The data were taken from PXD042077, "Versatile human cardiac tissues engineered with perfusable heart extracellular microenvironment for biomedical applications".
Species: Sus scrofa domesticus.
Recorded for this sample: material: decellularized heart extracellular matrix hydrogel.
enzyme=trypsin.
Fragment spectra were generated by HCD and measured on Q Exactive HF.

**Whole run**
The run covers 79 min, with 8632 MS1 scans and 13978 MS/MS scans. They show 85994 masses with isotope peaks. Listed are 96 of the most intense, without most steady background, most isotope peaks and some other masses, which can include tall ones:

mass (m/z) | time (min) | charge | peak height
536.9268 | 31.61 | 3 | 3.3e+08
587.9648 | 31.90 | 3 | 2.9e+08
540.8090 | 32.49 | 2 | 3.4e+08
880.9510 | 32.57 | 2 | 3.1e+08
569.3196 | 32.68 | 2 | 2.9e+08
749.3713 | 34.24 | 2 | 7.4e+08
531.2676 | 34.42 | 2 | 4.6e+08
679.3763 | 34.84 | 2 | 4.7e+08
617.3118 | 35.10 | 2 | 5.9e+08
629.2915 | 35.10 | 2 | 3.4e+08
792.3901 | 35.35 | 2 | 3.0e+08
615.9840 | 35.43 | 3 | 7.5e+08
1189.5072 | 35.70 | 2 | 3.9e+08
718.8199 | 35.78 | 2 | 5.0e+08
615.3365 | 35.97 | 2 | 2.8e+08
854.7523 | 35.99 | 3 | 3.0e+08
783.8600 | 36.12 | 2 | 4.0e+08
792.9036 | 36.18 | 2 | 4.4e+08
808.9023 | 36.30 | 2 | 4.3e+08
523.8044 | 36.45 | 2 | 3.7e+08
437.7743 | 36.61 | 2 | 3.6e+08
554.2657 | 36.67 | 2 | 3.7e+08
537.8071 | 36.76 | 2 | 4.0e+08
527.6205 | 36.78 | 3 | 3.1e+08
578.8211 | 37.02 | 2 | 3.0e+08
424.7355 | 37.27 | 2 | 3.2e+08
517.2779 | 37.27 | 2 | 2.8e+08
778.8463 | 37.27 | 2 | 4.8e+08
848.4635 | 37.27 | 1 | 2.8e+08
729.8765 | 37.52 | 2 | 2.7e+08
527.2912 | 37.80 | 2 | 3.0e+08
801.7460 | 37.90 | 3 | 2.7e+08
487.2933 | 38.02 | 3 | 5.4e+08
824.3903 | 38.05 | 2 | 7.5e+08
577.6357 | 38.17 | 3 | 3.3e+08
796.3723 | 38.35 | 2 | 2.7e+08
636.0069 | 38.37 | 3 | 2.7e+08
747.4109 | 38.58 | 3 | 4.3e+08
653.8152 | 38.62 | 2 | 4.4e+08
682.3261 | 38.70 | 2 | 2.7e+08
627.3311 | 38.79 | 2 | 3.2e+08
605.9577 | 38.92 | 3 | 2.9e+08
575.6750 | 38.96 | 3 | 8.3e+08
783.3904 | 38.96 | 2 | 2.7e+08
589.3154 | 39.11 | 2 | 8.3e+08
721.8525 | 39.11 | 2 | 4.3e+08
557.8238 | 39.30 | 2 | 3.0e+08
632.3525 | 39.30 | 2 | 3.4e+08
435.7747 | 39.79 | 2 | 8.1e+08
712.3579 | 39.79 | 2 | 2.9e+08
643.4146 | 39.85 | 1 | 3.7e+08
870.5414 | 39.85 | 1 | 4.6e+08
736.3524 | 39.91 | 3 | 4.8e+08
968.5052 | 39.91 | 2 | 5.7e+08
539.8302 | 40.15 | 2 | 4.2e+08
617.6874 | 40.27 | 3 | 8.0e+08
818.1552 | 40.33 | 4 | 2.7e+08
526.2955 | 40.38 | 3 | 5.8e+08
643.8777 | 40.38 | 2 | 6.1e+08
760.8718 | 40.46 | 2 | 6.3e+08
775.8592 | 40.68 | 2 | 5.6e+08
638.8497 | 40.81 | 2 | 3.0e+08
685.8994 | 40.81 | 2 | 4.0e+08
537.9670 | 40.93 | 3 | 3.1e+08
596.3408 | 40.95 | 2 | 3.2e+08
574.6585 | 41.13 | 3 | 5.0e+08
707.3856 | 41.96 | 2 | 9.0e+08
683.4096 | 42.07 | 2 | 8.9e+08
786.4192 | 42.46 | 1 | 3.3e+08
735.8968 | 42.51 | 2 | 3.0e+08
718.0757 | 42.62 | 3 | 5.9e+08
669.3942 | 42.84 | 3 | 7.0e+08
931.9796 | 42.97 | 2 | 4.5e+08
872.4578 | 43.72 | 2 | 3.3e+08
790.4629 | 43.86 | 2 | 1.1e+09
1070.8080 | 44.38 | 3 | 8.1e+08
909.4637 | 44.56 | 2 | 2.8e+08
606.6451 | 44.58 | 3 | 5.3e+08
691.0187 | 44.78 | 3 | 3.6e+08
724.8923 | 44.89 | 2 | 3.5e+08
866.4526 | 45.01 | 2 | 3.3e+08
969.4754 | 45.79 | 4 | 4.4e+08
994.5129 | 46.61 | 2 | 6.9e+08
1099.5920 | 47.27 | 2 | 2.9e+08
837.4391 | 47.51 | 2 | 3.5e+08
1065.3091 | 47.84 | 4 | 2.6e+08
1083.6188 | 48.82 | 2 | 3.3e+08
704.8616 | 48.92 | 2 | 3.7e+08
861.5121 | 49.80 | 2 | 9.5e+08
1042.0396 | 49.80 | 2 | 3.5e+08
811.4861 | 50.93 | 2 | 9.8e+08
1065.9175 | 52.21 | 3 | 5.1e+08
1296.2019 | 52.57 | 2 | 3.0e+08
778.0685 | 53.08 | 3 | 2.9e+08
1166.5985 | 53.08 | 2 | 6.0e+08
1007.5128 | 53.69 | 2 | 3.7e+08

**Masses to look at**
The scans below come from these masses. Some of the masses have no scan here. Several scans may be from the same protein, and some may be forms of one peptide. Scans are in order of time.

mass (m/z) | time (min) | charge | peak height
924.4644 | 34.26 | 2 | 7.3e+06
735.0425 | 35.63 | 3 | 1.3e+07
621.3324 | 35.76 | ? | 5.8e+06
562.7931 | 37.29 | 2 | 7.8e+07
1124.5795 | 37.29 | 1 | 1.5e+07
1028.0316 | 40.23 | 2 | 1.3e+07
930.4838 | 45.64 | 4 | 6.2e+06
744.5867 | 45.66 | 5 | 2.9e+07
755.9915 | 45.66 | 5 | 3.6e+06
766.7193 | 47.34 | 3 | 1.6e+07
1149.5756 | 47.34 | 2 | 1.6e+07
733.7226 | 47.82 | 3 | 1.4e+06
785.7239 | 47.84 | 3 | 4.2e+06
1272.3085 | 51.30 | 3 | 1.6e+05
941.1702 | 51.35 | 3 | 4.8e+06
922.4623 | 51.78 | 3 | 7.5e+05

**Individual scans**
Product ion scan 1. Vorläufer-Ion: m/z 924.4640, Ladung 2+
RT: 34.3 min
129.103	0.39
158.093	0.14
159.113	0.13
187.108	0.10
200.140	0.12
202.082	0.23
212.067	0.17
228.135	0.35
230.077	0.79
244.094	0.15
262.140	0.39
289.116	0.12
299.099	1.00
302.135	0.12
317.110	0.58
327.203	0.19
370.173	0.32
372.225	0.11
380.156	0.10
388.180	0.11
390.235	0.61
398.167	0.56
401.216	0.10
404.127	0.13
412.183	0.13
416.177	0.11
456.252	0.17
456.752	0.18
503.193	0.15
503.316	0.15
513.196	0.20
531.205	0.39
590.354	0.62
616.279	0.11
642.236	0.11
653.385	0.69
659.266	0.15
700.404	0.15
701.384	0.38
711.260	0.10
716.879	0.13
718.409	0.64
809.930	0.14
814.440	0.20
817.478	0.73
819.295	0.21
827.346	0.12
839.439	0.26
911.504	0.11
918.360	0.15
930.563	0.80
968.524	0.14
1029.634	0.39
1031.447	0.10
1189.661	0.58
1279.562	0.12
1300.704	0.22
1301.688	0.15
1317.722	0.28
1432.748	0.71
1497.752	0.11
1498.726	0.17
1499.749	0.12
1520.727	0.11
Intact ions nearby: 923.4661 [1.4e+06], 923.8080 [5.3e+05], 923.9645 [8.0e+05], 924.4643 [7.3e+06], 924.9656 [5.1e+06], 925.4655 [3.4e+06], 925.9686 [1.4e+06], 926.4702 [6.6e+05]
Rank 1: (cam)-GDSVDQC(cam)VLVQSIKDK
Reliability: 65%
Not ruled out: -
Peak annotations:
129.103 y1-H2O+
159.113 int. SV-CO
187.108 int. SV
200.140 int. VQ-CO
202.082 a2+
212.067 b2-H2O+
228.135 int. VQ
230.077 b2+
244.094 int. DQ
262.140 y2+
289.116 a3+
299.099 b3-H2O+
302.135 int. DSV
317.110 b3+
372.225 y3-H2O+
388.180 a4+
390.235 y3+
398.167 b4-H2O+
416.177 b4+
503.193 int. VDQC(cam)
503.316 y4+
513.196 b5-H2O+
531.205 b5+
590.354 y5+
642.236 b6-NH3+
659.266 b6+
700.404 y6-H2O+
701.384 y6-NH3+
716.879 y12++
718.409 y6+
809.930 y14++
817.478 y7+
819.295 b7+
918.360 b8+
930.563 y8+
1029.634 y9+
1031.447 b9+
1189.661 y10+
1300.704 y11-NH3+
1317.722 y11+
1432.748 y12+

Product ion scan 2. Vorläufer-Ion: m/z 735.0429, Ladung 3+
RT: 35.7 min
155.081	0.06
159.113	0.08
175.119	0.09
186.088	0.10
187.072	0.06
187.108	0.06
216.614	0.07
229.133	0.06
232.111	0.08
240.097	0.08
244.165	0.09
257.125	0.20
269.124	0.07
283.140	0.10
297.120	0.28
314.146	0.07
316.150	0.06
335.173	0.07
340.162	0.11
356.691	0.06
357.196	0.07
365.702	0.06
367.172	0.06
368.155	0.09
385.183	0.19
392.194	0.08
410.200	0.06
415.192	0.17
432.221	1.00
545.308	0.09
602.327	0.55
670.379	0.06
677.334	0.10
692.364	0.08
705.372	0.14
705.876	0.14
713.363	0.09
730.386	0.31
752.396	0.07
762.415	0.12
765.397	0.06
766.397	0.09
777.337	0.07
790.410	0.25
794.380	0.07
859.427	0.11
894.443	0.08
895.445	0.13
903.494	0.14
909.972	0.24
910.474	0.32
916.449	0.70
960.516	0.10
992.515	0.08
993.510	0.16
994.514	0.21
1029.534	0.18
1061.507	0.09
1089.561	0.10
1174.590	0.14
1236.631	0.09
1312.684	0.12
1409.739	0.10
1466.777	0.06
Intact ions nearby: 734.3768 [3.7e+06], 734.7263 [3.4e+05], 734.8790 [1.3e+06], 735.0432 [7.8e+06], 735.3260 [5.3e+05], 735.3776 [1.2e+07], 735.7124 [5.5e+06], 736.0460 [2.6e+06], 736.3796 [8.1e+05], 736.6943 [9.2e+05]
Rank 1: GAQGAPGPTGPP(ox)GLIGEQGIP(ox)GSR
Reliability: 70%
Not ruled out: -
Peak annotations:
155.081 int. PG
175.119 y1+
186.088 int. QG
187.072 int. GE
216.614 y4++
229.133 a3+
240.097 b3-NH3+
257.125 b3+
283.140 int. GAPG
297.120 b4-NH3+
314.146 b4+
356.691 y7-H2O++
367.172 b5-H2O+
368.155 b5-NH3+
385.183 b5+
415.192 y4-NH3+
432.221 y4+
545.308 y5+
602.327 y6+
705.372 y14++
705.876 y14++ M+1
713.363 y7-NH3+
730.386 y7+
794.380 b10+
859.427 y8+
909.972 y19++
910.474 y19++ M+1
916.449 y9+
1029.534 y10+
1061.507 b13+
1174.590 b14+
1312.684 y13+
1409.739 y14+

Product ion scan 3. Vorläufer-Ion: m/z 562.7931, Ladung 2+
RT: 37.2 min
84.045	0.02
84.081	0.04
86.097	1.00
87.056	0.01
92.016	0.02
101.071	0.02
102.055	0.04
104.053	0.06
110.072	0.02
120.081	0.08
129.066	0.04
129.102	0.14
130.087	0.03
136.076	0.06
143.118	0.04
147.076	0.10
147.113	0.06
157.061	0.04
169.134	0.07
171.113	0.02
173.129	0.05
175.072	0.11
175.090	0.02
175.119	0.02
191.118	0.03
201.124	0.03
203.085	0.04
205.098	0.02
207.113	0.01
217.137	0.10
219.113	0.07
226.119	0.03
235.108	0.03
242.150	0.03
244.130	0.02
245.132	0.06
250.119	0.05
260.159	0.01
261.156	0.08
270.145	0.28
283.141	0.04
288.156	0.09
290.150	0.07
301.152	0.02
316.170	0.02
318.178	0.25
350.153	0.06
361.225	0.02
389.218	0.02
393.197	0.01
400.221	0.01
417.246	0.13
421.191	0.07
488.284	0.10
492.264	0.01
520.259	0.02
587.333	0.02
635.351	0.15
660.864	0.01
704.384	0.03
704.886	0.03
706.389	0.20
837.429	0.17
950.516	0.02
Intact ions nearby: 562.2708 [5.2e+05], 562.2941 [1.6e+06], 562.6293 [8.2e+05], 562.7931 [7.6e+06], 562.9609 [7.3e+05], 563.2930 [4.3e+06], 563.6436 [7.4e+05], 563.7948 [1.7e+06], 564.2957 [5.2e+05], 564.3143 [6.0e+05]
Rank 1: SSIMAFAVGNK
Reliability: 99%
Not ruled out: -
Peak annotations:
84.081 Imm-K-NH3
86.097 Imm-L/I
87.056 Imm-N
104.053 Imm-M
120.081 Imm-F
129.102 y1-H2O+
130.087 y1-NH3+
143.118 int. AV-CO
147.076 a2+
147.113 y1+
157.061 b2-H2O+
171.113 int. AV
173.129 int. SI-CO
175.072 b2+
175.090 int. MA-CO
191.118 int. AF-CO
201.124 int. SI
203.085 int. MA
217.137 int. IM-CO
219.113 int. AF
244.130 y2-NH3+
245.132 int. IM
260.159 a3+
261.156 y2+
270.145 b3-H2O+
288.156 b3+
290.150 int. AFA
301.152 y3-NH3+
316.170 int. IMA
318.178 y3+
350.153 int. MAF
389.218 int. AFAV
400.221 y4-NH3+
417.246 y4+
421.191 int. MAFA
488.284 y5+
635.351 y6+
706.389 y7+
837.429 y8+
950.516 y9+

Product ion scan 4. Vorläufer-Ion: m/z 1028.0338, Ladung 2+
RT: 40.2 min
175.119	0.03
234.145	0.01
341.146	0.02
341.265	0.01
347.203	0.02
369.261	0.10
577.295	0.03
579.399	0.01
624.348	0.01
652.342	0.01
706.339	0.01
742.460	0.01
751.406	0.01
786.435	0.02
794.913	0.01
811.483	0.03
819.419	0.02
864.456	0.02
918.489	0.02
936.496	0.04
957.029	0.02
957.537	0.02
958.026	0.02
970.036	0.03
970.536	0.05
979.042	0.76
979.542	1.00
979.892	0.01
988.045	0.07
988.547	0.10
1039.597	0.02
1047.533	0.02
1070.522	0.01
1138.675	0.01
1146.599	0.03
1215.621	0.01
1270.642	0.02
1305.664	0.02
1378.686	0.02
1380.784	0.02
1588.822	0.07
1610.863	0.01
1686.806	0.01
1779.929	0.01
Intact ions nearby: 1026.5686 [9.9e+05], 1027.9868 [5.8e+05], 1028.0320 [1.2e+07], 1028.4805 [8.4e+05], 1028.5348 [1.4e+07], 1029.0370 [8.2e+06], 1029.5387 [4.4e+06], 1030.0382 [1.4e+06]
Rank 1: M(ox)KPLDGAALYTGSALEFVR
Reliability: 60%
Not ruled out: AFSRSSSLTQHQRVHTGR 10%
More than one sequence is compatible with the scan.
Peak annotations (first sequence):
175.119 y1+
1779.929 y17+

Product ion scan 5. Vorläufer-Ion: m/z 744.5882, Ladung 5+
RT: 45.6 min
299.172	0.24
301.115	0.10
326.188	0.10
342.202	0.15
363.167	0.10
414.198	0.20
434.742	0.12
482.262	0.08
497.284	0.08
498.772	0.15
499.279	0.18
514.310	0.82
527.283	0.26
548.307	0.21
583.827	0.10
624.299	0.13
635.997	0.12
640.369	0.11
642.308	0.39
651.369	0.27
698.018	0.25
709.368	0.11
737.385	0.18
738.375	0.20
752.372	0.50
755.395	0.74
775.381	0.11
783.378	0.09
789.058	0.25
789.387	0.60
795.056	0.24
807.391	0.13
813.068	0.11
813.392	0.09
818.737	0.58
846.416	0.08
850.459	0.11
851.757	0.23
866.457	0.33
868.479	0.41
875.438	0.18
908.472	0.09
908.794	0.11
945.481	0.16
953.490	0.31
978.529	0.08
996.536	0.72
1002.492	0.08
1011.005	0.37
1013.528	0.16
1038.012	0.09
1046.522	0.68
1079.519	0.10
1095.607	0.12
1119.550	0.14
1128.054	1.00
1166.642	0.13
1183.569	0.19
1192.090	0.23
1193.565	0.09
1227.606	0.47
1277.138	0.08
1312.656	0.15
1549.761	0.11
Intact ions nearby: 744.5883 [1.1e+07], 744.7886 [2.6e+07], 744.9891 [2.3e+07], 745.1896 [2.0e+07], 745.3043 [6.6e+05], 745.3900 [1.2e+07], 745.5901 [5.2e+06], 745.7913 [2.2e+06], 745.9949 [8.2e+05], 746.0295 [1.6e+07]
Rank 1: LDIGQDLIQVAVAQYADTVRPEFYFNTHPNKR
Reliability: 99%
Not ruled out: -
Peak annotations:
299.172 int. IGQ
301.115 int. GQD
326.188 y5++
342.202 b3+
363.167 int. AQY
414.198 int. DIGQ
497.284 y4-NH3+
514.310 y4+
527.283 b5+
624.299 b6-H2O+
635.997 y15+++
642.308 b6+
651.369 y5+
698.018 y17+++
737.385 b7-H2O+
752.372 y18+++
755.395 b7+
775.381 y12++
795.056 y19+++
818.737 y20+++
851.757 y21+++
866.457 y7+
868.479 b8+
875.438 y22+++
953.490 y15++
978.529 b9-H2O+
996.536 b9+
1002.492 y16-NH3++
1011.005 y16++
1013.528 y8+
1038.012 y17-NH3++
1046.522 y17++
1095.607 b10+
1119.550 y18-NH3++
1128.054 y18++
1166.642 b11+
1183.569 y19-NH3++
1192.090 y19++
1227.606 y20++
1277.138 y21++
1312.656 y22++
1549.761 y12+

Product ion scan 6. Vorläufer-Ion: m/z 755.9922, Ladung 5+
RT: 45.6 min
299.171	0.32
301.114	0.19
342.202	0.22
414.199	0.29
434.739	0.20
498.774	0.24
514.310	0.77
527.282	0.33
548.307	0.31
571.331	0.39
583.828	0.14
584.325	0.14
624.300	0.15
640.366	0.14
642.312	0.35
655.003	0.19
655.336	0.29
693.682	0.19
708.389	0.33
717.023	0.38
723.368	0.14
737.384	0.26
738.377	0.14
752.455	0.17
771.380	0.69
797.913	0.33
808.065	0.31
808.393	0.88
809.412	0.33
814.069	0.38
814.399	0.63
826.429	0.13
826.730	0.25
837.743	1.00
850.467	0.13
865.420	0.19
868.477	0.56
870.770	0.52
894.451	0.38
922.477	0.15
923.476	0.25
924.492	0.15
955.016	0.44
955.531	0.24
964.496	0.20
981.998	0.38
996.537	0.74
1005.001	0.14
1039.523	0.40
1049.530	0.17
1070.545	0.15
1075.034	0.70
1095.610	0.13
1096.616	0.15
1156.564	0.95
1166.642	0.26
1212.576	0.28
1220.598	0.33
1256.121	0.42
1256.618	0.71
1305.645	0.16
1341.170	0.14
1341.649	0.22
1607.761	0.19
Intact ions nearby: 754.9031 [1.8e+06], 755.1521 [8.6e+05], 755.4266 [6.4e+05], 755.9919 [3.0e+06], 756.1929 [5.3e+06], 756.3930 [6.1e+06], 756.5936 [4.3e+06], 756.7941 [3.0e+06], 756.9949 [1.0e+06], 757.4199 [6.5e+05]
Against scan 5, this peptide measures about 57.02 Da heavier. The peaks in common include scan 5's b3+, b5+, b6+, b8+, b9+, b10+, b11+ and y4+. Moved by the same mass, divided by the ion's charge: that scan's y5+ to 708.389, y7+ to 923.476, y8+ to 1070.545, y15++ to 981.998, y15+++ to 655.003.
Rank 1: LDIGQDLIQVAVAQYADTVRPEFYFNTH(cam)PNKR
Reliability: 60%
Not ruled out: LDIGQDLIQVAVAQYADTVRPEFYFNTHPNK(cam)R 10%
Too few site-determining ions to place the modification firmly.
Peak annotations (first sequence):
299.171 int. IGQ
301.114 int. GQD
342.202 b3+
414.199 int. DIGQ
514.310 y4+
527.282 b5+
624.300 b6-H2O+
642.312 b6+
655.003 y15+++
655.336 y15+++ M+1
708.389 y5+
717.023 y17+++
737.384 b7-H2O+
738.377 b7-NH3+
771.380 y18+++
814.069 y19+++
814.399 y19+++ M+1
837.743 y20+++
850.467 b8-H2O+
868.477 b8+
870.770 y21+++
894.451 y22+++
922.477 y14-H2O++
923.476 y7+
981.998 y15++
996.537 b9+
1039.523 y16++
1070.545 y8+
1075.034 y17++
1095.610 b10+
1096.616 b10+ M+1
1156.564 y18++
1166.642 b11+
1220.598 y19++
1256.121 y20++
1256.618 y20++ M+1
1305.645 y21++
1341.170 y22++

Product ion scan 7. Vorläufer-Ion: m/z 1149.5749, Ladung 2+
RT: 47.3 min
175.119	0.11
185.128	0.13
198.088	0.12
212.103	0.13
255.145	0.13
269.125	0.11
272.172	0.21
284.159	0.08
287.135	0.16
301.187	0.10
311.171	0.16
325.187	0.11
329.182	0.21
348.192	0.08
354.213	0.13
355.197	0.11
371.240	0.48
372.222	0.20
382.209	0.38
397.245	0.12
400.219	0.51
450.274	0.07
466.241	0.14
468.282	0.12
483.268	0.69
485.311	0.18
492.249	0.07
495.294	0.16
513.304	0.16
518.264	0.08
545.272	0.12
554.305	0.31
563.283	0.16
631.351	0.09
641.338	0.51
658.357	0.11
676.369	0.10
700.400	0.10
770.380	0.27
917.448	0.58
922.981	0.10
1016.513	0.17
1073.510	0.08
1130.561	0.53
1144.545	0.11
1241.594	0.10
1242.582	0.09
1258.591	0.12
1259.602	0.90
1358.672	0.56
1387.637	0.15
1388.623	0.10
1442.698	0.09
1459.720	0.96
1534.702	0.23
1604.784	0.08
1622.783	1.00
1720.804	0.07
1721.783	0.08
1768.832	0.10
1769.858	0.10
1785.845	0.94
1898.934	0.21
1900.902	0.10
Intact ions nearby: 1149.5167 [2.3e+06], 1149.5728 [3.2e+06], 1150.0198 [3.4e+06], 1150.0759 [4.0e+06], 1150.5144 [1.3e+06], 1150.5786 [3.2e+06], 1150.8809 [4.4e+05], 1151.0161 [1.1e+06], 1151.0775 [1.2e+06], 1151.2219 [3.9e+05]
Rank 1: ALGSAIYYTVENVFESAPNPR
Reliability: 99%
Not ruled out: -
Peak annotations:
175.119 y1+
185.128 b2+
212.103 int. PN
255.145 y2-NH3+
272.172 y2+
301.187 a4+
311.171 b4-H2O+
329.182 b4+
348.192 int. AIY
372.222 a5+
382.209 b5-H2O+
400.219 b5+
466.241 y4-NH3+
483.268 y4+
485.311 a6+
495.294 b6-H2O+
513.304 b6+
554.305 y5+
641.338 y6+
658.357 b7-H2O+
676.369 b7+
770.380 y7+
917.448 y8+
1016.513 y9+
1130.561 y10+
1241.594 y11-H2O+
1242.582 y11-NH3+
1259.602 y11+
1358.672 y12+
1442.698 y13-NH3+
1459.720 y13+
1604.784 y14-H2O+
1622.783 y14+
1768.832 y15-NH3+
1785.845 y15+
1898.934 y16+
Looks chimeric with: ASAFNSWFENAEEDLTDPVR [z=2] - y3+ 371.240, y6+ 700.400, y9+ 1073.510, y10+ 1144.545, y11+ 1258.591, y12+ 1387.637, y13+ 1534.702

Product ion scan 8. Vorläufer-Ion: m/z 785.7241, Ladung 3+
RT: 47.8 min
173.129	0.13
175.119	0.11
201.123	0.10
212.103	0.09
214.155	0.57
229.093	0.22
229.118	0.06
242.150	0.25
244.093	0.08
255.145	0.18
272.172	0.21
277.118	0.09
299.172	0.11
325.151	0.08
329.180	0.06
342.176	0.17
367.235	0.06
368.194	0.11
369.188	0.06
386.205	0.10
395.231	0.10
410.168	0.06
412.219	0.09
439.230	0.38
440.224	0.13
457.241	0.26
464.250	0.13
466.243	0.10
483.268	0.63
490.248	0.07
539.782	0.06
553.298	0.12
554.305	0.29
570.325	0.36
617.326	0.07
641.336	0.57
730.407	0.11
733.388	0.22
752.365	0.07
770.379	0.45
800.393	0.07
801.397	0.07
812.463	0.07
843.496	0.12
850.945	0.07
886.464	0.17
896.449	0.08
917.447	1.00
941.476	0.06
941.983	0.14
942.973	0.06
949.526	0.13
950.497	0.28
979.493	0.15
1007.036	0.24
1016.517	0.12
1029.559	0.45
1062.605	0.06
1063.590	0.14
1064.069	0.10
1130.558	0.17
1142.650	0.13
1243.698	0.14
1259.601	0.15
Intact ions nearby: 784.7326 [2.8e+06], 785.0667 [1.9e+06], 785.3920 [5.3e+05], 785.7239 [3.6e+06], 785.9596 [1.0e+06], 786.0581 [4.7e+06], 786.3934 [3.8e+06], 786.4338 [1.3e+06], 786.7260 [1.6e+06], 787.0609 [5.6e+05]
Compared with scan 7, the neutral mass is about 57.02 Da heavier. Shared peaks include that scan's y4+, y5+, y6+, y7+, y8+, y9+, y10+ and y11+. Shifted by that mass: that scan's b2+ to 242.150, b4+ to 386.205, b5+ to 457.241, b6+ to 570.325, b7+ to 733.388.
Rank 1: (cam)-ALGSAIYYTVENVFESAPNPR
Reliability: 75%
Not ruled out: -
Peak annotations:
173.129 int. TV-CO
175.119 y1+
201.123 int. TV
212.103 int. PN
214.155 a2+
229.118 int. VE
242.150 b2+
244.093 int. EN
255.145 y2-NH3+
272.172 y2+
277.118 int. FE
299.172 b3+
329.180 int. LGSA
368.194 b4-H2O+
369.188 y3-NH3+
386.205 b4+
439.230 b5-H2O+
457.241 b5+
466.243 y4-NH3+
483.268 y4+
554.305 y5+
570.325 b6+
641.336 y6+
733.388 b7+
752.365 y7-H2O+
770.379 y7+
896.449 b8+
917.447 y8+
979.493 b9-H2O+
1016.517 y9+
1130.558 y10+
1259.601 y11+

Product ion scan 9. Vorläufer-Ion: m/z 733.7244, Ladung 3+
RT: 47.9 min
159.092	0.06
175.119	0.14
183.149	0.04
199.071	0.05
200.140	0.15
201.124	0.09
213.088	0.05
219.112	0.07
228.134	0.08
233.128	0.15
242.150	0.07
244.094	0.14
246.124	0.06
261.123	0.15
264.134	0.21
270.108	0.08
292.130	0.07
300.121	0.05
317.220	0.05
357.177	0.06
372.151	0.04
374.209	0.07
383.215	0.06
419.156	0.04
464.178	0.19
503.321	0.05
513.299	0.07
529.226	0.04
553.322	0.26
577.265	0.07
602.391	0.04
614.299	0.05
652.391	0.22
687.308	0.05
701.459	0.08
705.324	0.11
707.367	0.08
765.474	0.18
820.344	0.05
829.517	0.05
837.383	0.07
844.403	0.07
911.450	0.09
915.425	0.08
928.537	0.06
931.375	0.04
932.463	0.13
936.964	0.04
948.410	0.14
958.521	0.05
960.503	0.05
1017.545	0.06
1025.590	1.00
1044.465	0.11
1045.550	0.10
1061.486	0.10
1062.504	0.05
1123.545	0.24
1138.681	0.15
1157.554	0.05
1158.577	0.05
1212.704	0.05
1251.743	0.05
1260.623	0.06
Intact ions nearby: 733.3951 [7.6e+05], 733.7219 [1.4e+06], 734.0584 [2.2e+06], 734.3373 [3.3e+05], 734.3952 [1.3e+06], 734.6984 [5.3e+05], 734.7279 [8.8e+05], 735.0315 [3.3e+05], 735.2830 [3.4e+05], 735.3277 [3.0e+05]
Rank 1: (cam)-SFGDLQDQLLPYIVGIAHR
Reliability: 70%
Not ruled out: -
Peak annotations:
175.119 y1+
233.128 int. PY-CO
242.150 int. LQ
244.094 int. QD
261.123 int. PY
264.134 a2+
292.130 b2+
357.177 int. DLQ
372.151 int. QDQ
374.209 int. LPY
383.215 y3+
464.178 b4+
513.299 y9++
553.322 y5+
577.265 b5+
652.391 y6+
687.308 b6-H2O+
705.324 b6+
765.474 y7+
820.344 b7+
928.537 y8+
931.375 b8-NH3+
948.410 b8+
1025.590 y9+
1044.465 b9-NH3+
1061.486 b9+
1138.681 y10+
1157.554 b10-NH3+

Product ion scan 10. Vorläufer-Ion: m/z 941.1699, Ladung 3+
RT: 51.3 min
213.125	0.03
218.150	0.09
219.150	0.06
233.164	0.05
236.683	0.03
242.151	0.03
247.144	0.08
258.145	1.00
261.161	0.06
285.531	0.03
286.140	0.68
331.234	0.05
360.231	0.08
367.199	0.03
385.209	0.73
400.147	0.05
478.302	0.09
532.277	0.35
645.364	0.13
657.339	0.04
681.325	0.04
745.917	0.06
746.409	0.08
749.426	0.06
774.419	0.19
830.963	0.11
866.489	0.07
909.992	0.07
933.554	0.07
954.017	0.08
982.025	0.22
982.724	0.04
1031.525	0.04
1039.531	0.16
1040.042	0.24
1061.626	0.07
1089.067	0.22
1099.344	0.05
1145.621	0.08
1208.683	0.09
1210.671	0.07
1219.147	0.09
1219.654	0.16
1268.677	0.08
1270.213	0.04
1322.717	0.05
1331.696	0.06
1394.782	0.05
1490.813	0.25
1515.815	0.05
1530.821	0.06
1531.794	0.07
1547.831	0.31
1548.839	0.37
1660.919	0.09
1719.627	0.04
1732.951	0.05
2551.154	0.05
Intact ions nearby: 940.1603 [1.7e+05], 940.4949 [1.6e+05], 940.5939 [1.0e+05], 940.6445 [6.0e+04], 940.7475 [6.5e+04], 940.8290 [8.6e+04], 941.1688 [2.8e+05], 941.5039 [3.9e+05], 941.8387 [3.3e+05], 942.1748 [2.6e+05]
Rank 1: (cam)-DIVFLVDGSSALGPANFQAIRDFIAK
Reliability: 70%
Not ruled out: -
Peak annotations:
218.150 y2+
219.150 int. VF-CO
233.164 int. FL-CO
242.151 int. ALG
247.144 int. VF
258.145 a2+
261.161 int. FL
286.140 b2+
331.234 y3+
360.231 int. IVF
367.199 b3-H2O+
385.209 b3+
478.302 y4+
532.277 b4+
645.364 b5+
745.917 y13++
749.426 y6+
774.419 y14++
830.963 y15++
866.489 y16++
909.992 y17++
933.554 y8+
982.025 y19++
1039.531 y20++
1040.042 y20++ M+1
1061.626 y9+
1089.067 y21++
1145.621 y22++
1208.683 y10+
1219.147 y23++
1219.654 y23++ M+1
1268.677 y24++
1322.717 y11+
1331.696 b13+
1490.813 y13+
1530.821 y14-NH3+
1547.831 y14+
1548.839 y14+ M+1
1660.919 y15+

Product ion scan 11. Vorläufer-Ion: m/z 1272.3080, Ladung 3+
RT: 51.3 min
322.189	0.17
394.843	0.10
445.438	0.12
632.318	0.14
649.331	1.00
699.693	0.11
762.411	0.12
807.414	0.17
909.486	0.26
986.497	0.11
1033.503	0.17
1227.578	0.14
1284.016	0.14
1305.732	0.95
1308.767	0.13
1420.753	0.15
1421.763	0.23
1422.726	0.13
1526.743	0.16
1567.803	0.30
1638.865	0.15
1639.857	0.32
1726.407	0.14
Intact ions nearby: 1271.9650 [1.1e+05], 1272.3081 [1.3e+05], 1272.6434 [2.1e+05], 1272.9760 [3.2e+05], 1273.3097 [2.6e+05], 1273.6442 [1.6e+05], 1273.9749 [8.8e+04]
Rank 1: SSIMAFAVGNKAADQAELEEIAFDPSLVFIPTEFR as its M+1 isotope
Reliability: 80%
Not ruled out: SSIMAFAVGN(deam)KAADQAELEEIAFDPSLVFIPTEFR 5%
Either deamidation, or the instrument picked a heavier isotope.
Peak annotations (first sequence):
322.189 y2+
649.331 y5+
762.411 y6+
807.414 b8+
909.486 y7+
1305.732 y11+
1420.753 y12+
1421.763 y12+ M+1
1526.743 b29++
1567.803 y13+
1638.865 y14+
1639.857 y14+ M+1

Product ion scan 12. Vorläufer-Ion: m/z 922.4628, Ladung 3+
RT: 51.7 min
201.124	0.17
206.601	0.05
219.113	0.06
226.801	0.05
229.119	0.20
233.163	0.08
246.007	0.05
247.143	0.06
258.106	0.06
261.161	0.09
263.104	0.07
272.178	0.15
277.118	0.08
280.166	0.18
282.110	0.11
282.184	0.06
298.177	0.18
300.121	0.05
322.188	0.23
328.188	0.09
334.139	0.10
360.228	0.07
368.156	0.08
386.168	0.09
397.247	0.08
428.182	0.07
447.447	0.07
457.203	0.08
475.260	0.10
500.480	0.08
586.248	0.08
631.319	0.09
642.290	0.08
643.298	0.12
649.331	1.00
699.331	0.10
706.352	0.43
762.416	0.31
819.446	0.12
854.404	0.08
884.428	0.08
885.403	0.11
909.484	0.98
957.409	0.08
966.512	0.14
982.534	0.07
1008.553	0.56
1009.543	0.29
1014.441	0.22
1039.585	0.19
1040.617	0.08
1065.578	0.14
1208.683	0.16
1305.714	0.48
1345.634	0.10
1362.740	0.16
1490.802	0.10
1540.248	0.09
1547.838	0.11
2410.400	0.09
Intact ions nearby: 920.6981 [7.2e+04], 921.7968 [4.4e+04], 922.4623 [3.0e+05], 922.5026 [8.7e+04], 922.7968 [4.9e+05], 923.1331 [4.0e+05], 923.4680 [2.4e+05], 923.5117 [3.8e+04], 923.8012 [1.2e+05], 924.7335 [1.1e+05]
Rank 1: AADQAELE(cam)EIAFDPSLVFIPTEFR
Reliability: 65%
Not ruled out: AADQAELEE(cam)IAFDPSLVFIPTEFR 10%
Too few site-determining ions to place the modification firmly.
Peak annotations (first sequence):
201.124 int. SL
219.113 int. AF
233.163 int. FI-CO
247.143 int. VF
258.106 b3+
261.161 int. FI
263.104 int. FD
277.118 int. EF
280.166 int. PSL-H2O
282.110 int. DPS-H2O
298.177 int. PSL
300.121 int. DPS
322.188 y2+
334.139 int. AFD
360.228 int. LVF
368.156 b4-H2O+
386.168 b4+
397.247 int. PSLV
457.203 b5+
586.248 b6+
631.319 y5-H2O+
649.331 y5+
699.331 b7+
762.416 y6+
885.403 b8+
909.484 y7+
1008.553 y8+
1014.441 b9+
1208.683 y10+
1305.714 y11+
1345.634 b12+

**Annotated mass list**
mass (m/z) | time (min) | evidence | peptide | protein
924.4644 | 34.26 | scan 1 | (cam)-GDSVDQC(cam)VLVQSIKDK (uncertain) | a variant or close relative of COL6A3, if the peptide is right
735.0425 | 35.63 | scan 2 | GAQGAPGPTGPP(ox)GLIGEQGIP(ox)GSR (uncertain) | a variant or close relative of COL6A3, if the peptide is right
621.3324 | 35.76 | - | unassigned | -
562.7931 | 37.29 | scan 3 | SSIMAFAVGNK | COL6A3
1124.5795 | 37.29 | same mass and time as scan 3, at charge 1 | SSIMAFAVGNK | COL6A3
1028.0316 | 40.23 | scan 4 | M(ox)KPLDGAALYTGSALEFVR (uncertain) | COL6A3, if the peptide is right
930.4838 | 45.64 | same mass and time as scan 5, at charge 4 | LDIGQDLIQVAVAQYADTVRPEFYFNTHPNKR | COL6A3
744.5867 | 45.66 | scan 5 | LDIGQDLIQVAVAQYADTVRPEFYFNTHPNKR | COL6A3
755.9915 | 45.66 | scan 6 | LDIGQDLIQVAVAQYADTVRPEFYFNTH(cam)PNKR (uncertain) | COL6A3, if the peptide is right
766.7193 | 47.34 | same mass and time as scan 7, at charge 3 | ALGSAIYYTVENVFESAPNPR | a variant or close relative of COL6A3
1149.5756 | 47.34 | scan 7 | ALGSAIYYTVENVFESAPNPR | a variant or close relative of COL6A3
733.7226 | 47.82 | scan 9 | (cam)-SFGDLQDQLLPYIVGIAHR (uncertain) | COL6A3, if the peptide is right
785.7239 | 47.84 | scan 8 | (cam)-ALGSAIYYTVENVFESAPNPR (uncertain) | a variant or close relative of COL6A3, if the peptide is right
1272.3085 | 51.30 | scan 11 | SSIMAFAVGNKAADQAELEEIAFDPSLVFIPTEFR as its M+1 isotope (uncertain) | COL6A3
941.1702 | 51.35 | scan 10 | (cam)-DIVFLVDGSSALGPANFQAIRDFIAK (uncertain) | COL6A3, if the peptide is right
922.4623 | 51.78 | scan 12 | AADQAELE(cam)EIAFDPSLVFIPTEFR (uncertain) | COL6A3, if the peptide is right

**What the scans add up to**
- Scans 3, 5, 7 and 11: 4 peptides of Collagen alpha-3(VI) chain (COL6A3, A0A8D0XST9) or of its close relatives. Scans 1, 2, 4, 6, 8, 9, 10 and 12 may belong here too.